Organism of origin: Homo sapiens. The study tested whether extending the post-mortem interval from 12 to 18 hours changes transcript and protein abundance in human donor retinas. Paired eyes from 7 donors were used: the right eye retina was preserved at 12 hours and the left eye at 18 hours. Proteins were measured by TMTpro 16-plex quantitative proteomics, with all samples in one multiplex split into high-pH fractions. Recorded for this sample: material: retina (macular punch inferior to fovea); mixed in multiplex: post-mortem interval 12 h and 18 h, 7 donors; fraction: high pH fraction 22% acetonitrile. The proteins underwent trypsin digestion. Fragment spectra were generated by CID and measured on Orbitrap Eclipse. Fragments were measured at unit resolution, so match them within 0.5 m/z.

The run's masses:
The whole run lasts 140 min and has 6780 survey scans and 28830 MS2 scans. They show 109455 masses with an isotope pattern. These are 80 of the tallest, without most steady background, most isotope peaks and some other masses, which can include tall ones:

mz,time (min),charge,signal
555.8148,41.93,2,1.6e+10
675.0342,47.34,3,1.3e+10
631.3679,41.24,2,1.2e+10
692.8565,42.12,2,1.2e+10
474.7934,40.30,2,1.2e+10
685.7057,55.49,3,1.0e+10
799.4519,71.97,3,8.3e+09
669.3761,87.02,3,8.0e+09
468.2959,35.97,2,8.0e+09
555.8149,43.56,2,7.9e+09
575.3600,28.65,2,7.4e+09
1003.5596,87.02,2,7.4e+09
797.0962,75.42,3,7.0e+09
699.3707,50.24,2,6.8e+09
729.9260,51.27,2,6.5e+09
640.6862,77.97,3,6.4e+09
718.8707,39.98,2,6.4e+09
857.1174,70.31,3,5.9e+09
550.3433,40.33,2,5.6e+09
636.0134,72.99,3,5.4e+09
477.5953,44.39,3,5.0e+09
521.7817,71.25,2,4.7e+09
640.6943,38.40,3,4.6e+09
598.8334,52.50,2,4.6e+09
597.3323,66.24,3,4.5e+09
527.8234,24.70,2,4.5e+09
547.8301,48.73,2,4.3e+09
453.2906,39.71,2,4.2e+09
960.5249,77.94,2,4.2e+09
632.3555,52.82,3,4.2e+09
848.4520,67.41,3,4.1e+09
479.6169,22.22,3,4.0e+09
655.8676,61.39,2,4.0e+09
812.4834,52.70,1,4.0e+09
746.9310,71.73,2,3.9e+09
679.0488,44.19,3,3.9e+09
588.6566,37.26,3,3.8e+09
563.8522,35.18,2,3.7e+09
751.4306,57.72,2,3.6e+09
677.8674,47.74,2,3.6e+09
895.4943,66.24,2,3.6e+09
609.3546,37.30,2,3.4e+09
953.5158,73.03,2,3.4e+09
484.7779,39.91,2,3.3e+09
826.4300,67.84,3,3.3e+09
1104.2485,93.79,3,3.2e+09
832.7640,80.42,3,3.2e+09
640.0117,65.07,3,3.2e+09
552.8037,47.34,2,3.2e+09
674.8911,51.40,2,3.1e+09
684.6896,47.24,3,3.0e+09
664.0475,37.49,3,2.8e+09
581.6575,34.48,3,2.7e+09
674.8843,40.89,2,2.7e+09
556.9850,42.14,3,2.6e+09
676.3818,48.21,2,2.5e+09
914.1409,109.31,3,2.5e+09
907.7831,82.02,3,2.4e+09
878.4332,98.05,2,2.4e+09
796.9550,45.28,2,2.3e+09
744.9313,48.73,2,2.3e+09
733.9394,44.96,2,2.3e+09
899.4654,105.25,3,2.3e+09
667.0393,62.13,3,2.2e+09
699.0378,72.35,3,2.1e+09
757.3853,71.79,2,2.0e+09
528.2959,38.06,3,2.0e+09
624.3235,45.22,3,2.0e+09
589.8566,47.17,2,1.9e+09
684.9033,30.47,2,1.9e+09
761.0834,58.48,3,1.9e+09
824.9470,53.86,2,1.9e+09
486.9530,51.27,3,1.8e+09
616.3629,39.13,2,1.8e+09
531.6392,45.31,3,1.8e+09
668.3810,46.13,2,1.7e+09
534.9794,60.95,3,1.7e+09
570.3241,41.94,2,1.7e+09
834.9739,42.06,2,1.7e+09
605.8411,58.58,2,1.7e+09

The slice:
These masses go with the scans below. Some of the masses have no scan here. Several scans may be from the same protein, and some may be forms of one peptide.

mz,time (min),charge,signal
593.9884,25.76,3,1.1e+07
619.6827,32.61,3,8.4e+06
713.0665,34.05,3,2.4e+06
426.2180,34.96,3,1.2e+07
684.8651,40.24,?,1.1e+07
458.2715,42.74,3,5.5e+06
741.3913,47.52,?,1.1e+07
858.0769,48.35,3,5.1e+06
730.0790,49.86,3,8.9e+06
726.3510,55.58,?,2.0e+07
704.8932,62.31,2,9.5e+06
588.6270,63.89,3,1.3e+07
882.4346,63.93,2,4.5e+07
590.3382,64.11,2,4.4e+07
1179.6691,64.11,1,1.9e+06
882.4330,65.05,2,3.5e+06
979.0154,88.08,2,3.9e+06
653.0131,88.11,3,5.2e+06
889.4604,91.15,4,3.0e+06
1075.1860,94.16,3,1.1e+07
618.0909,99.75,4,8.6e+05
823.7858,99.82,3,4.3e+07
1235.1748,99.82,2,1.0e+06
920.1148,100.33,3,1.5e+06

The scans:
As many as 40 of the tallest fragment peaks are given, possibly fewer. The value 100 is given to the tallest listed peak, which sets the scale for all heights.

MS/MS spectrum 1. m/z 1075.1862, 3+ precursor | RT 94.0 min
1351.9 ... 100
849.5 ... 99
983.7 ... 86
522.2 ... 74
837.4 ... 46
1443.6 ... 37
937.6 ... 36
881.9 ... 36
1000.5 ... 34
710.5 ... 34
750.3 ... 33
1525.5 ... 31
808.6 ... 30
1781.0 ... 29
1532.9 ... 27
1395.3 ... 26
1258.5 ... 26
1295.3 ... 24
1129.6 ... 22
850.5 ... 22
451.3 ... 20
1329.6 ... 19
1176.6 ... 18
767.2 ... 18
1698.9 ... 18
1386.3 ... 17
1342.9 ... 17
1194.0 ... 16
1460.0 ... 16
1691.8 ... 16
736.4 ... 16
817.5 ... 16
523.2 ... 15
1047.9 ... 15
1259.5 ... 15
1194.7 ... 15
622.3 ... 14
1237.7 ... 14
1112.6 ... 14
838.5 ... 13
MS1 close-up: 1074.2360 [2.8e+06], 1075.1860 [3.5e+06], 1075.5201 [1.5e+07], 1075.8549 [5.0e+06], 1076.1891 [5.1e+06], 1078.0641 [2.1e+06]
Annotation: 522.2 y(4); 750.3 y(6) +DI; 837.4 y(7) +S; 1000.5 y(8) +Y; 1129.6 y(9) +E; 1258.5 y(10) +E; 1329.6 y(11) +A; 1443.6 y(12) +N; 1691.8 y(14) +TF; 622.3 b(3) +[TMTpro]-AFV; 736.4 b(4) +N; 849.5 b(5) +L; 1176.6 b(8) +PTE; 710.5 b(10)^2+ +NE; 1532.9 b(11) +L; 767.2 b(11)^2+; 817.5 b(12)^2+ +T; 1781.0 b(13) +F; 983.7 b(15)^2+ +NA; 1047.9 b(16)^2+ +E; 1112.6 b(17)^2+ +E; 1194.0 b(18)^2+ +Y; 1237.7 b(19)^2+ +S; 1295.3 b(20)^2+ +D; 1351.9 b(21)^2+ +I; 1395.3 b(22)^2+ +S; 1460.0 b(23)^2+ +E; 1525.5 b(24)^2+ +M; 808.6 b(12)-H2O^2+; 881.9 b(13)-H2O^2+; 1386.3 b(22)-H2O^2+; 1342.9 b(21)-H2O^2+ or y(23)-NH3^2+; 838.5 y(7) isotope; 850.5 b(5) isotope; 1259.5 y(10) isotope
Suggested sequence: [TMTpro]-AFVNLPTENELTFNAEEYSDISEMR (confidence 99%)
From: Nck-associated protein 1 (NCKAP1, Q9Y2A7)

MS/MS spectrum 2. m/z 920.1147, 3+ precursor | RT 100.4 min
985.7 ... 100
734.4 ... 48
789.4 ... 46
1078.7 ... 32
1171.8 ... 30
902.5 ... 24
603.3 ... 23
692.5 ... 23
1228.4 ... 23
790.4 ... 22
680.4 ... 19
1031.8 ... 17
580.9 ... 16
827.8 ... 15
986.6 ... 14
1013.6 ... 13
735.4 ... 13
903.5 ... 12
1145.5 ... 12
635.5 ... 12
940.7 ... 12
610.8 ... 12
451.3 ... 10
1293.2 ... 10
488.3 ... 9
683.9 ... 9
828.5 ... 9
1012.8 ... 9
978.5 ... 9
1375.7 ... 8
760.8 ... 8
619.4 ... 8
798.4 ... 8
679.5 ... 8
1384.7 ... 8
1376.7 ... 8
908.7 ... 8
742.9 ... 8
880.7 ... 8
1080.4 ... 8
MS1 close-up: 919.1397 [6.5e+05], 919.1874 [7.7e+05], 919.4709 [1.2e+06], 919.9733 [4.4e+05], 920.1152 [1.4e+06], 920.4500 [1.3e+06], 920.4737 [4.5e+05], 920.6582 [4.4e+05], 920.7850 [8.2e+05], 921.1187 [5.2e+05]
Annotation: 488.3 y(4); 603.3 y(5) +D; 789.4 y(6) +W; 902.5 y(7) +I; 1145.5 y(9) +DQ; 1375.7 y(11) +TE; 1012.8 y(16)^2+; 619.4 b(3) +[TMTpro]-SNL; 734.4 b(4) +D; 978.5 b(6) +PF; 692.5 b(9)^2+ +NQY; 742.9 b(10)^2+ +T; 985.7 b(14)^2+; 1078.7 b(15)^2+ +W; 1171.8 b(17)^2+ +DA; 1228.4 b(18)^2+ +L; 679.5 y(11)-H2O^2+; 798.4 b(11)-H2O^2+; 735.4 b(4) isotope; 790.4 y(6) isotope; 903.5 y(7) isotope; 1376.7 y(11) isotope
Suggested sequence: [TMTpro]-SNLDPFNQYTEDQIWDALER (confidence 90%)
From: ATP-binding cassette sub-family C member 5 (ABCC5, O15440)

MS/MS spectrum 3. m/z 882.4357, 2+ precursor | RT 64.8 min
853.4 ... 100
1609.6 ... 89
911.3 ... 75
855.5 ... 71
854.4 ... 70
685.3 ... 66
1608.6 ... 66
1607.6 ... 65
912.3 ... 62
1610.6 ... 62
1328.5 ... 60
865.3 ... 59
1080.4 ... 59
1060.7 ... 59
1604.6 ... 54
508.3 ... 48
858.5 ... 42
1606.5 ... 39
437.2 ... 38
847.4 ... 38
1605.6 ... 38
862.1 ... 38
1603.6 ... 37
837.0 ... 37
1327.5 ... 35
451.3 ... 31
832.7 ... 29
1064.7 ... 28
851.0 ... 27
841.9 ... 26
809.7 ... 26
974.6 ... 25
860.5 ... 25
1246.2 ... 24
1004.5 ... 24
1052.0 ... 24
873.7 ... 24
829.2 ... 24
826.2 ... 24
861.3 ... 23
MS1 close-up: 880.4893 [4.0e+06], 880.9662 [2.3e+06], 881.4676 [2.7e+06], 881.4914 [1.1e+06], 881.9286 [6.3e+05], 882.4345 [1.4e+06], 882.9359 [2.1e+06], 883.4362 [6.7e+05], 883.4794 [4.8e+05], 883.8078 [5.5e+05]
Annotation: 437.2 y(3) +VYR; 853.4 y(7); 911.3 b(5); 1327.5 b(9); 854.4 y(7) isotope
Suggested sequence: [TMTpro]-SLC[Carbamidomethyl]MDTSLDVYR (confidence 60%) or something else (confidence 40%)
From: Dehydrogenase/reductase SDR family member 7 (DHRS7, Q9Y394), if the peptide is right

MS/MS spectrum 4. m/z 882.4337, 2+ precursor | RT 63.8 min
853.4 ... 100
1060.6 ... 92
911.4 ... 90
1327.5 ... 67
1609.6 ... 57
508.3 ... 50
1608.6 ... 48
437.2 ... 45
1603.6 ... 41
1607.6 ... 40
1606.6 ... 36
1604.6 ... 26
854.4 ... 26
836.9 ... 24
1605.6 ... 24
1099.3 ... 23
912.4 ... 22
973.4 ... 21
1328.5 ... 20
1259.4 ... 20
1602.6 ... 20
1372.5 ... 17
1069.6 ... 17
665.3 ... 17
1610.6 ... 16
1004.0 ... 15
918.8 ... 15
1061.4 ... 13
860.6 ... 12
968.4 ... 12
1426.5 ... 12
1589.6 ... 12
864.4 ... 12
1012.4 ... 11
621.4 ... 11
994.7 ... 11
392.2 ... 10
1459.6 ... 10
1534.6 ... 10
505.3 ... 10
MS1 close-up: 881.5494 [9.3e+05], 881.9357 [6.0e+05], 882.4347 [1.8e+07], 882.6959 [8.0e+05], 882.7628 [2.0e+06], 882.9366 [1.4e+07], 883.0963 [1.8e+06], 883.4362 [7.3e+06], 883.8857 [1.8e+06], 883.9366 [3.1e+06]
Annotation: 437.2 y(3) +VYR; 853.4 y(7); 968.4 y(8) +D; 1259.4 y(10) +C[Carbamidomethyl]M; 1372.5 y(11) +L; 392.2 b(1) +[TMTpro]-S; 505.3 b(2) +L; 911.4 b(5) +C[Carbamidomethyl]MD; 1012.4 b(6) +T; 1327.5 b(9) +SLD; 1426.5 b(10) +V; 1589.6 b(11) +Y; 621.4 y(10)-H2O^2+; 665.3 y(5) or b(3); 1099.3 y(9) or b(7); 854.4 y(7) isotope; 912.4 b(5) isotope; 1328.5 b(9) isotope
Suggested sequence: [TMTpro]-SLC[Carbamidomethyl]MDTSLDVYR (confidence 99%)
From: Dehydrogenase/reductase SDR family member 7 (DHRS7, Q9Y394)

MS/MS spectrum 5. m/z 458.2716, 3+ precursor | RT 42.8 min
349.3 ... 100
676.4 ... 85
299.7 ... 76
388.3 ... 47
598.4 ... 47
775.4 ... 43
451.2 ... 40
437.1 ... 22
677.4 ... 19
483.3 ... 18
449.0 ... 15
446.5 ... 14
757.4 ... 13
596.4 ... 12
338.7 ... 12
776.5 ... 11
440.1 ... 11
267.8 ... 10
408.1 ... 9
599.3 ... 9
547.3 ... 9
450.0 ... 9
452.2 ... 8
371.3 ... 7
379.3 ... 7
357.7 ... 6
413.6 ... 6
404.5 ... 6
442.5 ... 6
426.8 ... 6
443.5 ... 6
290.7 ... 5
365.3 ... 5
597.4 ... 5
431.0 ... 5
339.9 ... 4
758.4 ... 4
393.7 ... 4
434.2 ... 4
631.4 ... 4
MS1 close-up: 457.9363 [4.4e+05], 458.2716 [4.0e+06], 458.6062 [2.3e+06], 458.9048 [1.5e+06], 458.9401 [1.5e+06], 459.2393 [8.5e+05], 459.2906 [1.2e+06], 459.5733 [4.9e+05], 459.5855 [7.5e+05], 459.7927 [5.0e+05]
Annotation: -
Suggested sequence: unassigned

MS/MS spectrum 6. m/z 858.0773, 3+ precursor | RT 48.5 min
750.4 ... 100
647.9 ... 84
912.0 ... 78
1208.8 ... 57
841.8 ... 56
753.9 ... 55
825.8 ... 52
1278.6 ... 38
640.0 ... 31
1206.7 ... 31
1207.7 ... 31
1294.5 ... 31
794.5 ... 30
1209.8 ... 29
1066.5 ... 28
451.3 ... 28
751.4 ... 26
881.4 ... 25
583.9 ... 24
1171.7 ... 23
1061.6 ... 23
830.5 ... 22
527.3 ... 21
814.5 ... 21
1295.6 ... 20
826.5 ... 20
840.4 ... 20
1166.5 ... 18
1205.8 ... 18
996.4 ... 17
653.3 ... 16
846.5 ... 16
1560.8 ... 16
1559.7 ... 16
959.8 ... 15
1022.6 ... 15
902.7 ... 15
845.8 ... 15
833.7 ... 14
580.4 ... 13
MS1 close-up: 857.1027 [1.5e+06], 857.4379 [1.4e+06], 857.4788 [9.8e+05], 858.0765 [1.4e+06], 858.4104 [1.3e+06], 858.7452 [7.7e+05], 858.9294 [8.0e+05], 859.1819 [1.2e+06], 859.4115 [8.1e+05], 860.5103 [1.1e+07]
Annotation: -
Suggested sequence: no reliable match

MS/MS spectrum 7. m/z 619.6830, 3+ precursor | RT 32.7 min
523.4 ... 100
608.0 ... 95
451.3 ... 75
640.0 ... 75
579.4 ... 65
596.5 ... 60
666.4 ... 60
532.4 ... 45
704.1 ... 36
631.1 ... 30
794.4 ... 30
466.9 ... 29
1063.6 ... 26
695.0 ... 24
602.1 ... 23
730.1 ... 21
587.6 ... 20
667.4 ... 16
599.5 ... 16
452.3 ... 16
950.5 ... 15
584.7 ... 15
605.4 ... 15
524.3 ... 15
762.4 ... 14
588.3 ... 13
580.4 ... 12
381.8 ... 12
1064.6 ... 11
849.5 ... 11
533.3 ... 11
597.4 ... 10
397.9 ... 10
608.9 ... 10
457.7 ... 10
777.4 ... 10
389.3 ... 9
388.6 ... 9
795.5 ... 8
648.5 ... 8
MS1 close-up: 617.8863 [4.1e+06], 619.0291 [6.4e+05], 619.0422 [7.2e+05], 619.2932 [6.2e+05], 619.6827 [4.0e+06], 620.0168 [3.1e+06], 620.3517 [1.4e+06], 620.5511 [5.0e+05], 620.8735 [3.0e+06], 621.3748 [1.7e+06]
Annotation: 451.3 y(1) +K[TMTpro]; 579.4 y(2) +Q; 666.4 y(3) +S; 794.4 y(4) +Q; 397.9 y(4)^2+; 762.4 b(4); 381.8 b(4)^2+; 849.5 b(5) +S; 950.5 b(6) +T; 1063.6 b(7) +L; 532.4 b(7)^2+; 596.5 b(8)^2+ +Q; 640.0 b(9)^2+ +S; 704.1 b(10)^2+ +Q; 777.4 y(4)-NH3; 466.9 b(6)-H2O^2+; 523.4 b(7)-H2O^2+; 631.1 b(9)-H2O^2+; 695.0 b(10)-H2O^2+; 452.3 y(1) isotope; 580.4 y(2) isotope; 667.4 y(3) isotope; 795.5 y(4) isotope; 1064.6 b(7) isotope
Suggested sequence: [TMTpro]-N[Deamidated]RDASTLQSQK[TMTpro] (confidence 50%) or [TMTpro]-NR[Deamidated]DASTLQSQK[TMTpro] (confidence 45%)
From: High mobility group nucleosome-binding domain-containing protein 4 (HMGN4, O00479)

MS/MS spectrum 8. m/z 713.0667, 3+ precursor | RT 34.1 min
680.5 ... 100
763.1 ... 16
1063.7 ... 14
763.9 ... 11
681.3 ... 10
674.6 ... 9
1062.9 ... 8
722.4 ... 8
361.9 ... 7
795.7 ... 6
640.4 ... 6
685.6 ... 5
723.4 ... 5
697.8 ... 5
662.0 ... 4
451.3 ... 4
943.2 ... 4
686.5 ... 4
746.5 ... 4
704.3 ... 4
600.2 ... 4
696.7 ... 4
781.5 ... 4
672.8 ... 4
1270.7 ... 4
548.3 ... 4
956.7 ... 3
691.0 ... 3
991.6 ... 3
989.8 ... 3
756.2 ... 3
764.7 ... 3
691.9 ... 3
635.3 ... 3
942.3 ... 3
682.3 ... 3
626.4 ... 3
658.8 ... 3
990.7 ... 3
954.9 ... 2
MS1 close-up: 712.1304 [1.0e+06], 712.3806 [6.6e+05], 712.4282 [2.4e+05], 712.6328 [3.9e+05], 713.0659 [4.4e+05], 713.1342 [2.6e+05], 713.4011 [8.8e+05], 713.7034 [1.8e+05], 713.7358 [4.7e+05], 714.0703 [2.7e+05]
Annotation: -
Suggested sequence: unidentified

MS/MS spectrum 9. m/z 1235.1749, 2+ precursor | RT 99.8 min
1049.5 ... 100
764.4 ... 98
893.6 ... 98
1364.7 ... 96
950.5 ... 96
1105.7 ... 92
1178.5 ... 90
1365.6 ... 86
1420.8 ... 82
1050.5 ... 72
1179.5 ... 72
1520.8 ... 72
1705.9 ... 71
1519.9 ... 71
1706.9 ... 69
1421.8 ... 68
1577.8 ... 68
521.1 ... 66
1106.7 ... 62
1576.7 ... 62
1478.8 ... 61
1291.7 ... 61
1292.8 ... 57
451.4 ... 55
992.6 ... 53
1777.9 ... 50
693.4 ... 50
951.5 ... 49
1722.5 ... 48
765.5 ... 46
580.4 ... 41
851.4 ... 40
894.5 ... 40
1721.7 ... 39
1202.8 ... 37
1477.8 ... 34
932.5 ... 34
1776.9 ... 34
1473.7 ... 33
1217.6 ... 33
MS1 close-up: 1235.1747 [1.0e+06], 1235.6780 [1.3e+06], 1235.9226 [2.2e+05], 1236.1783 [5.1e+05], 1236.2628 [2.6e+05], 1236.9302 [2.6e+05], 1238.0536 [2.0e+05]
Annotation: 451.4 y(1) +K[TMTpro]; 580.4 y(2) +E; 693.4 y(3) +L; 893.6 y(5) +EA; 992.6 y(6) +V; 1105.7 y(7) +L; 1291.7 y(9) +AD; 1420.8 y(10) +E; 1519.9 y(11) +V; 851.4 b(5); 950.5 b(6) +V; 1049.5 b(7) +V; 1178.5 b(8) +E; 1364.7 b(10) +AD; 1477.8 b(11) +L; 1576.7 b(12) +V; 1776.9 b(14) +EA; 932.5 b(6)-H2O; 764.4 b(4) or y(4); 1705.9 y(13) or b(13); 894.5 y(5) isotope; 951.5 b(6) isotope; 1050.5 b(7) isotope; 1106.7 y(7) isotope; 1179.5 b(8) isotope; 1292.8 y(9) isotope; 1365.6 b(10) isotope; 1421.8 y(10) isotope; 1520.8 y(11) isotope; 1577.8 b(12) isotope
Suggested sequence: [TMTpro]-GLC[Carbamidomethyl]ESVVEADLVEALEK[TMTpro] (confidence 99%)
From: Heterogeneous nuclear ribonucleoprotein L-like (HNRNPLL, Q8WVV9)

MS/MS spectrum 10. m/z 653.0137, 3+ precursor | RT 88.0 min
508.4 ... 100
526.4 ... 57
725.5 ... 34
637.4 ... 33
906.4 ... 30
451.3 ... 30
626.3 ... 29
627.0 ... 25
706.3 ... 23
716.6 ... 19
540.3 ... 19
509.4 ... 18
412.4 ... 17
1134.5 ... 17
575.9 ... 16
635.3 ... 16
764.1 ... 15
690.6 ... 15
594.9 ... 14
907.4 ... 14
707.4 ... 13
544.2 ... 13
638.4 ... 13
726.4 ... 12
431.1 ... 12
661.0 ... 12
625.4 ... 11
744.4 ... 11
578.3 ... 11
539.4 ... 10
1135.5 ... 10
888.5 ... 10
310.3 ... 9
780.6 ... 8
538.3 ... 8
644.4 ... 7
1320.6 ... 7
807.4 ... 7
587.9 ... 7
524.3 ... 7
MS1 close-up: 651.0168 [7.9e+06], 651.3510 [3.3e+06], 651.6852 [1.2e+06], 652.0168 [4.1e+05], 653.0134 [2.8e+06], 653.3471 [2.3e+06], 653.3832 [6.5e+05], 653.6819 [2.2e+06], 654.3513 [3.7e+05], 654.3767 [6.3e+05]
Annotation: 451.3 y(1) +K[TMTpro]; 508.4 y(2) +G; 637.4 y(3) +E; 412.4 y(4)^2+ +W; 526.4 y(6)^2+ +DL; 575.9 y(7)^2+ +V; 626.3 y(8)^2+ +T; 690.6 y(9)^2+ +Q; 764.1 y(10)^2+ +F; 431.1 b(4); 578.3 b(5) +F; 706.3 b(6) +Q; 807.4 b(7) +T; 906.4 b(8) +V; 1134.5 b(10) +DL; 1320.6 b(11) +W; 661.0 b(11)^2+; 725.5 b(12)^2+ +E; 888.5 b(8)-H2O; 716.6 b(12)-H2O^2+; 509.4 y(2) isotope; 638.4 y(3) isotope; 707.4 b(6) isotope; 907.4 b(8) isotope; 1135.5 b(10) isotope
Suggested sequence: TTDIFQTVDLWEGK[TMTpro] (confidence 99%)
From: Transgelin-2 (TAGLN2, P37802) (or a close relative)

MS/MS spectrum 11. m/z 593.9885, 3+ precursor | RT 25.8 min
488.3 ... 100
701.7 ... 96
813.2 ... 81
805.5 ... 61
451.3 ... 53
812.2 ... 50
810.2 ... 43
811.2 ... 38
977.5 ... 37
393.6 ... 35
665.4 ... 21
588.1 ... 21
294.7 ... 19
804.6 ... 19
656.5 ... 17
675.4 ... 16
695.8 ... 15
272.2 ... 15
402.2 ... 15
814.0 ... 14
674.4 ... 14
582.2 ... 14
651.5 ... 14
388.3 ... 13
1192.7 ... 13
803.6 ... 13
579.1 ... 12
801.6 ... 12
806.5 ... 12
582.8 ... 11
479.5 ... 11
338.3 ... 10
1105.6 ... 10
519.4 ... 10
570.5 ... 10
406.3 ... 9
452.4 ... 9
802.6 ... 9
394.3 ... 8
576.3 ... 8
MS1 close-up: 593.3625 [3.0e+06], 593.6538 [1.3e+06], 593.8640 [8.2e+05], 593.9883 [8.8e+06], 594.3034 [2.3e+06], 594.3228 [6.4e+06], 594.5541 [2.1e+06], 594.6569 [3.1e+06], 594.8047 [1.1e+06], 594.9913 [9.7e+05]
Annotation: 451.3 y(1) +K[TMTpro]; 294.7 y(2)^2+ +H; 675.4 y(3) +S; 338.3 y(3)^2+; 488.3 y(6)^2+ +GDQ; 406.3 b(1) +[TMTpro]-T; 519.4 b(2) +I; 576.3 b(3) +G; 805.5 b(5) +NN[Deamidated]; 977.5 b(7) +GD; 1105.6 b(8) +Q; 1192.7 b(9) +S; 665.4 b(10)^2+ +H; 394.3 b(5)-H2O^2+; 656.5 b(10)-H2O^2+; 402.2 y(4)^2+ or y(8)^3+; 452.4 y(1) isotope; 806.5 b(5) isotope
Suggested sequence: [TMTpro]-TIGNN[Deamidated]GDQSHK[TMTpro] (confidence 95%)
From: Dehydrogenase/reductase SDR family member 7 (DHRS7, Q9Y394)

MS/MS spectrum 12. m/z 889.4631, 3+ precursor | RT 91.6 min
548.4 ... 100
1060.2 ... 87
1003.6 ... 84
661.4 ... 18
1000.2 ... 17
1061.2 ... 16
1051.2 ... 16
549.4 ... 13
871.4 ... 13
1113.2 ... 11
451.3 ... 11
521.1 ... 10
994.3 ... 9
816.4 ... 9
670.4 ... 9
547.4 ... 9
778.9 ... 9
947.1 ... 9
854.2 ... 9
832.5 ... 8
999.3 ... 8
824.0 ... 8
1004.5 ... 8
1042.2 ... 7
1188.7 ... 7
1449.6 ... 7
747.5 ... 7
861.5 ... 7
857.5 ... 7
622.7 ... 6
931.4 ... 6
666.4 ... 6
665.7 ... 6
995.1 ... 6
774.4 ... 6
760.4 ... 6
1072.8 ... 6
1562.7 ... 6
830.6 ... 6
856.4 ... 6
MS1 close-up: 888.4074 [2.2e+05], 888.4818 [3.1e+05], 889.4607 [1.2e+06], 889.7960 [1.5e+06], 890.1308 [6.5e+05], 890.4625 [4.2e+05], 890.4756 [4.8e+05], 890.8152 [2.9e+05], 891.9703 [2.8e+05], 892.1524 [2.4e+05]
Annotation: 451.3 y(1) +K[TMTpro]; 548.4 y(2) +P; 661.4 y(3) +L; 999.3 y(14)^2+; 1113.2 y(16)^2+ +DI; 670.4 b(6); 830.6 b(7) +C[Carbamidomethyl]; 931.4 b(8) +T; 1188.7 b(10) +EQ; 1449.6 b(12) +C[Carbamidomethyl]T; 1562.7 b(13) +L; 947.1 b(16)^2+ +SDQ; 1003.6 b(17)^2+ +L; 1060.2 b(18)^2+ +L; 665.7 b(11)-H2O^2+; 816.4 b(14)-H2O^2+; 1051.2 b(18)-H2O^2+; 549.4 y(2) isotope
Suggested sequence: NLITDIC[Carbamidomethyl]TEQC[Carbamidomethyl]TLSDQLLPK[TMTpro] (confidence 99%)
From: Nck-associated protein 1 (NCKAP1, Q9Y2A7)

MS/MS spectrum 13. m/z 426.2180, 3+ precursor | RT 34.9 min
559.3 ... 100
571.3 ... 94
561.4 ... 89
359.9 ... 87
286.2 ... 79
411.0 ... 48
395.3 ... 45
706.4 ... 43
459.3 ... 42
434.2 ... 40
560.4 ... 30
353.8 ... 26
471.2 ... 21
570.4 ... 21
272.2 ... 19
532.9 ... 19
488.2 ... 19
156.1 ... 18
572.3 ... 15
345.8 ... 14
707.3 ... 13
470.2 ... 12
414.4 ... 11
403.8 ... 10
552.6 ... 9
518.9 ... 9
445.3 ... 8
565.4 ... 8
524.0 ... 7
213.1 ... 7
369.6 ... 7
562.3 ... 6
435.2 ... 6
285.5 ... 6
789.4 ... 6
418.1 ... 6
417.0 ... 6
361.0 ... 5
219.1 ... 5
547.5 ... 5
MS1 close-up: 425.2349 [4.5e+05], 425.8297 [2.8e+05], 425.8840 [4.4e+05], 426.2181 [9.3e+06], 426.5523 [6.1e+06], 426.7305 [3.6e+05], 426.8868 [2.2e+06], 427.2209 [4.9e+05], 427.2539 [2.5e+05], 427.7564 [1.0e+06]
Annotation: 156.1 y(1) +H; 213.1 y(2) +G; 488.2 y(4) +QF; 559.3 y(5) +A; 706.4 y(6) +F; 353.8 y(6)^2+; 434.2 b(1) +[TMTpro]-E; 571.3 b(2) +H; 286.2 b(2)^2+; 359.9 b(3)^2+ +F; 789.4 b(4) +A; 395.3 b(4)^2+; 459.3 b(5)^2+ +Q; 532.9 b(6)^2+ +F; 561.4 b(7)^2+ +G; 471.2 y(4)-NH3; 524.0 b(6)-H2O^2+; 435.2 b(1) isotope; 560.4 y(5) isotope; 572.3 b(2) isotope; 707.3 y(6) isotope
Suggested sequence: [TMTpro]-EHFAQFGH (confidence 99%)
From: SRA stem-loop-interacting RNA-binding protein, mitochondrial (SLIRP, Q9GZT3)

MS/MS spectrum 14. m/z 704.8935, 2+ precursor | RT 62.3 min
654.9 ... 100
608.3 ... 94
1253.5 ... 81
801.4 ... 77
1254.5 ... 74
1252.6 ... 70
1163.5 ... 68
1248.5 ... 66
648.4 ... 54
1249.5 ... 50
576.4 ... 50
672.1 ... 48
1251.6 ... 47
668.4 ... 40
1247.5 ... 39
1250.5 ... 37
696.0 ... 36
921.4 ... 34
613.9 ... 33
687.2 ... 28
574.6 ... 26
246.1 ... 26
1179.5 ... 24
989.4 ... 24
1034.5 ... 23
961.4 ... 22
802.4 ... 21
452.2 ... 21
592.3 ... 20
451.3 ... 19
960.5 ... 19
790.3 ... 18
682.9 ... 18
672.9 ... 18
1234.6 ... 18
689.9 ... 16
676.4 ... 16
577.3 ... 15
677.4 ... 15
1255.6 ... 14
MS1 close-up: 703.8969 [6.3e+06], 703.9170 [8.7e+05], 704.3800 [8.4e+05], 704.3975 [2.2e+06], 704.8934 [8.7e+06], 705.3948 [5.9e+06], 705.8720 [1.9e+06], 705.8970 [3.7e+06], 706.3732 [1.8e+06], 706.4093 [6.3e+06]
Annotation: 246.1 y(2) +AR; 801.4 y(7); 608.3 b(3) +[TMTpro]-GMD; 921.4 b(6) +VTL; 1034.5 b(7) +L; 1163.5 b(8) +E; 1234.6 b(9) +A; 790.3 b(5)-H2O; 696.0 precursor-H2O^2+; 802.4 y(7) isotope
Suggested sequence: [TMTpro]-GMDVTLLEAR (confidence 98%)
From: Lysine-specific histone demethylase 1A (KDM1A, O60341)

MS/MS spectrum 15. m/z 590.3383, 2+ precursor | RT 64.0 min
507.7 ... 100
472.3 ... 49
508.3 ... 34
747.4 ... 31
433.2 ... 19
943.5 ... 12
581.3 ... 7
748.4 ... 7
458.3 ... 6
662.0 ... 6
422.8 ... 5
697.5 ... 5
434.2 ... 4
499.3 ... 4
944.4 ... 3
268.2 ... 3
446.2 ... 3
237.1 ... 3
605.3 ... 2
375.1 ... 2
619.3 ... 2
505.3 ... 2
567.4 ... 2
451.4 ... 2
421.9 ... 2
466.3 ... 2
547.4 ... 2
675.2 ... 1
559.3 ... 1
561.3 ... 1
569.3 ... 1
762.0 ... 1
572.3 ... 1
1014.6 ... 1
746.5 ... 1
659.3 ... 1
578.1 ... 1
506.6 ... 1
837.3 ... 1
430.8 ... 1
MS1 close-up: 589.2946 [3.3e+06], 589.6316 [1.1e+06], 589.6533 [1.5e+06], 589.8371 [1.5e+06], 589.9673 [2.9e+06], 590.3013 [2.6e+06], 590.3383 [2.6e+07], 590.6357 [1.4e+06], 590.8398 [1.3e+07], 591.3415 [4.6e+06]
Annotation: 237.1 y(2) +AF; 433.2 y(4) +PV; 505.3 b(2) +[TMTpro]-SI; 619.3 b(3) +N; 747.4 b(4) +Q; 943.5 b(6) +PV; 1014.6 b(7) +A; 581.3 precursor-H2O^2+; 434.2 y(4) isotope; 748.4 b(4) isotope; 944.4 b(6) isotope
Suggested sequence: [TMTpro]-SINQPVAF (confidence 99%)
From: SRA stem-loop-interacting RNA-binding protein, mitochondrial (SLIRP, Q9GZT3)

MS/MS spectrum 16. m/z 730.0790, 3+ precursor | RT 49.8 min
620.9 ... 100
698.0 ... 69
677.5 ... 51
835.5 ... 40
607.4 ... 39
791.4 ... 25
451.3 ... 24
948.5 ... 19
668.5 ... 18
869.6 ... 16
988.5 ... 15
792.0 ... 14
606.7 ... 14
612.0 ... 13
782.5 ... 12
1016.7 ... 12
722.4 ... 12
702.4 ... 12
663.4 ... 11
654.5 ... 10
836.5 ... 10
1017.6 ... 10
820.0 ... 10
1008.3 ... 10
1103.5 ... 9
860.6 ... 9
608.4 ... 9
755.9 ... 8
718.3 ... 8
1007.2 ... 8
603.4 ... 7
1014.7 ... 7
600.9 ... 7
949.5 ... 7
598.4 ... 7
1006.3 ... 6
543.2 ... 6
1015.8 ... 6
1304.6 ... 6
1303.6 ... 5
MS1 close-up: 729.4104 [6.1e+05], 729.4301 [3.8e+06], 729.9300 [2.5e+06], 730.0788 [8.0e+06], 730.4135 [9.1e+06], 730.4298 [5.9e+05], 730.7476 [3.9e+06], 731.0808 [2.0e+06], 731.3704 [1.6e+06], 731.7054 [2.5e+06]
Annotation: 451.3 y(1) +K[TMTpro]; 607.4 y(3) +GV; 722.4 y(4) +D; 835.5 y(5) +I; 948.5 y(6) +I; 600.9 y(8)^2+ +N[Deamidated]H; 603.4 b(3) +[TMTpro]-NAL; 988.5 b(6) +QQE; 1103.5 b(7) +N[Deamidated]; 620.9 b(8)^2+ +H; 677.5 b(9)^2+ +I; 791.4 b(11)^2+ +ID; 820.0 b(12)^2+ +G; 869.6 b(13)^2+ +V; 612.0 b(8)-H2O^2+; 668.5 b(9)-H2O^2+; 782.5 b(11)-H2O^2+; 860.6 b(13)-H2O^2+; 608.4 y(3) isotope; 836.5 y(5) isotope; 949.5 y(6) isotope
Suggested sequence: [TMTpro]-NALQQEN[Deamidated]HIIDGVK[TMTpro] (confidence 95%)
From: SRA stem-loop-interacting RNA-binding protein, mitochondrial (SLIRP, Q9GZT3)

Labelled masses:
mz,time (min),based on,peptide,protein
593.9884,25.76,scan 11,[TMTpro]-TIGNN[Deamidated]GDQSHK[TMTpro],DHRS7
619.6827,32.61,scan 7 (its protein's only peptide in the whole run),[TMTpro]-N[Deamidated]RDASTLQSQK[TMTpro] (site uncertain),HMGN4 (rests on one peptide)
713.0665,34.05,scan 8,not assigned,-
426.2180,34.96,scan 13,[TMTpro]-EHFAQFGH,SLIRP
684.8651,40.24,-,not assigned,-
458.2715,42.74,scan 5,not assigned,-
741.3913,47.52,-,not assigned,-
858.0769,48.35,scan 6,not assigned,-
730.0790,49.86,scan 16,[TMTpro]-NALQQEN[Deamidated]HIIDGVK[TMTpro],SLIRP
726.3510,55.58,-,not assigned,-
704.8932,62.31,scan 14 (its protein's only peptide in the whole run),[TMTpro]-GMDVTLLEAR,KDM1A (rests on one peptide)
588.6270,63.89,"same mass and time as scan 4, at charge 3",[TMTpro]-SLC[Carbamidomethyl]MDTSLDVYR,DHRS7
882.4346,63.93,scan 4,[TMTpro]-SLC[Carbamidomethyl]MDTSLDVYR,DHRS7
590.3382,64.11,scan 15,[TMTpro]-SINQPVAF,SLIRP
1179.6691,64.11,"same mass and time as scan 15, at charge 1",[TMTpro]-SINQPVAF,SLIRP
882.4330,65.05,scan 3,[TMTpro]-SLC[Carbamidomethyl]MDTSLDVYR (uncertain),"DHRS7, if the peptide is right"
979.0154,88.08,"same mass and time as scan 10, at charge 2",TTDIFQTVDLWEGK[TMTpro],TAGLN2 (or a close relative)
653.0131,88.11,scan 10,TTDIFQTVDLWEGK[TMTpro],TAGLN2 (or a close relative)
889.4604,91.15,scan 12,NLITDIC[Carbamidomethyl]TEQC[Carbamidomethyl]TLSDQLLPK[TMTpro],NCKAP1
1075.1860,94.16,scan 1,[TMTpro]-AFVNLPTENELTFNAEEYSDISEMR,NCKAP1
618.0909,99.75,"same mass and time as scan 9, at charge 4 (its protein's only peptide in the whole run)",[TMTpro]-GLC[Carbamidomethyl]ESVVEADLVEALEK[TMTpro],HNRNPLL (rests on one peptide)
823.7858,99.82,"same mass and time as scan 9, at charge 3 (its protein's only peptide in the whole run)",[TMTpro]-GLC[Carbamidomethyl]ESVVEADLVEALEK[TMTpro],HNRNPLL (rests on one peptide)
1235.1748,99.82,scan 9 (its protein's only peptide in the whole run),[TMTpro]-GLC[Carbamidomethyl]ESVVEADLVEALEK[TMTpro],HNRNPLL (rests on one peptide)
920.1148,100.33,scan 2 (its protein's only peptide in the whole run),[TMTpro]-SNLDPFNQYTEDQIWDALER,ABCC5 (rests on one peptide)

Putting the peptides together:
- Scans 1 and 12: 2 peptides of Nck-associated protein 1 (NCKAP1, Q9Y2A7). These scans cover residues 612-631 and 813-837 of its 1128 residues.
- Scans 4 and 11: 2 peptides of Dehydrogenase/reductase SDR family member 7 (DHRS7, Q9Y394). These scans cover residues 145-156 and 253-263 of its 339 residues. Scan 3 may belong here too.
- Scans 13, 15 and 16: 3 peptides of SRA stem-loop-interacting RNA-binding protein, mitochondrial (SLIRP, Q9GZT3). These scans cover residues 15-22, 37-44 and 75-88 of its 109 residues.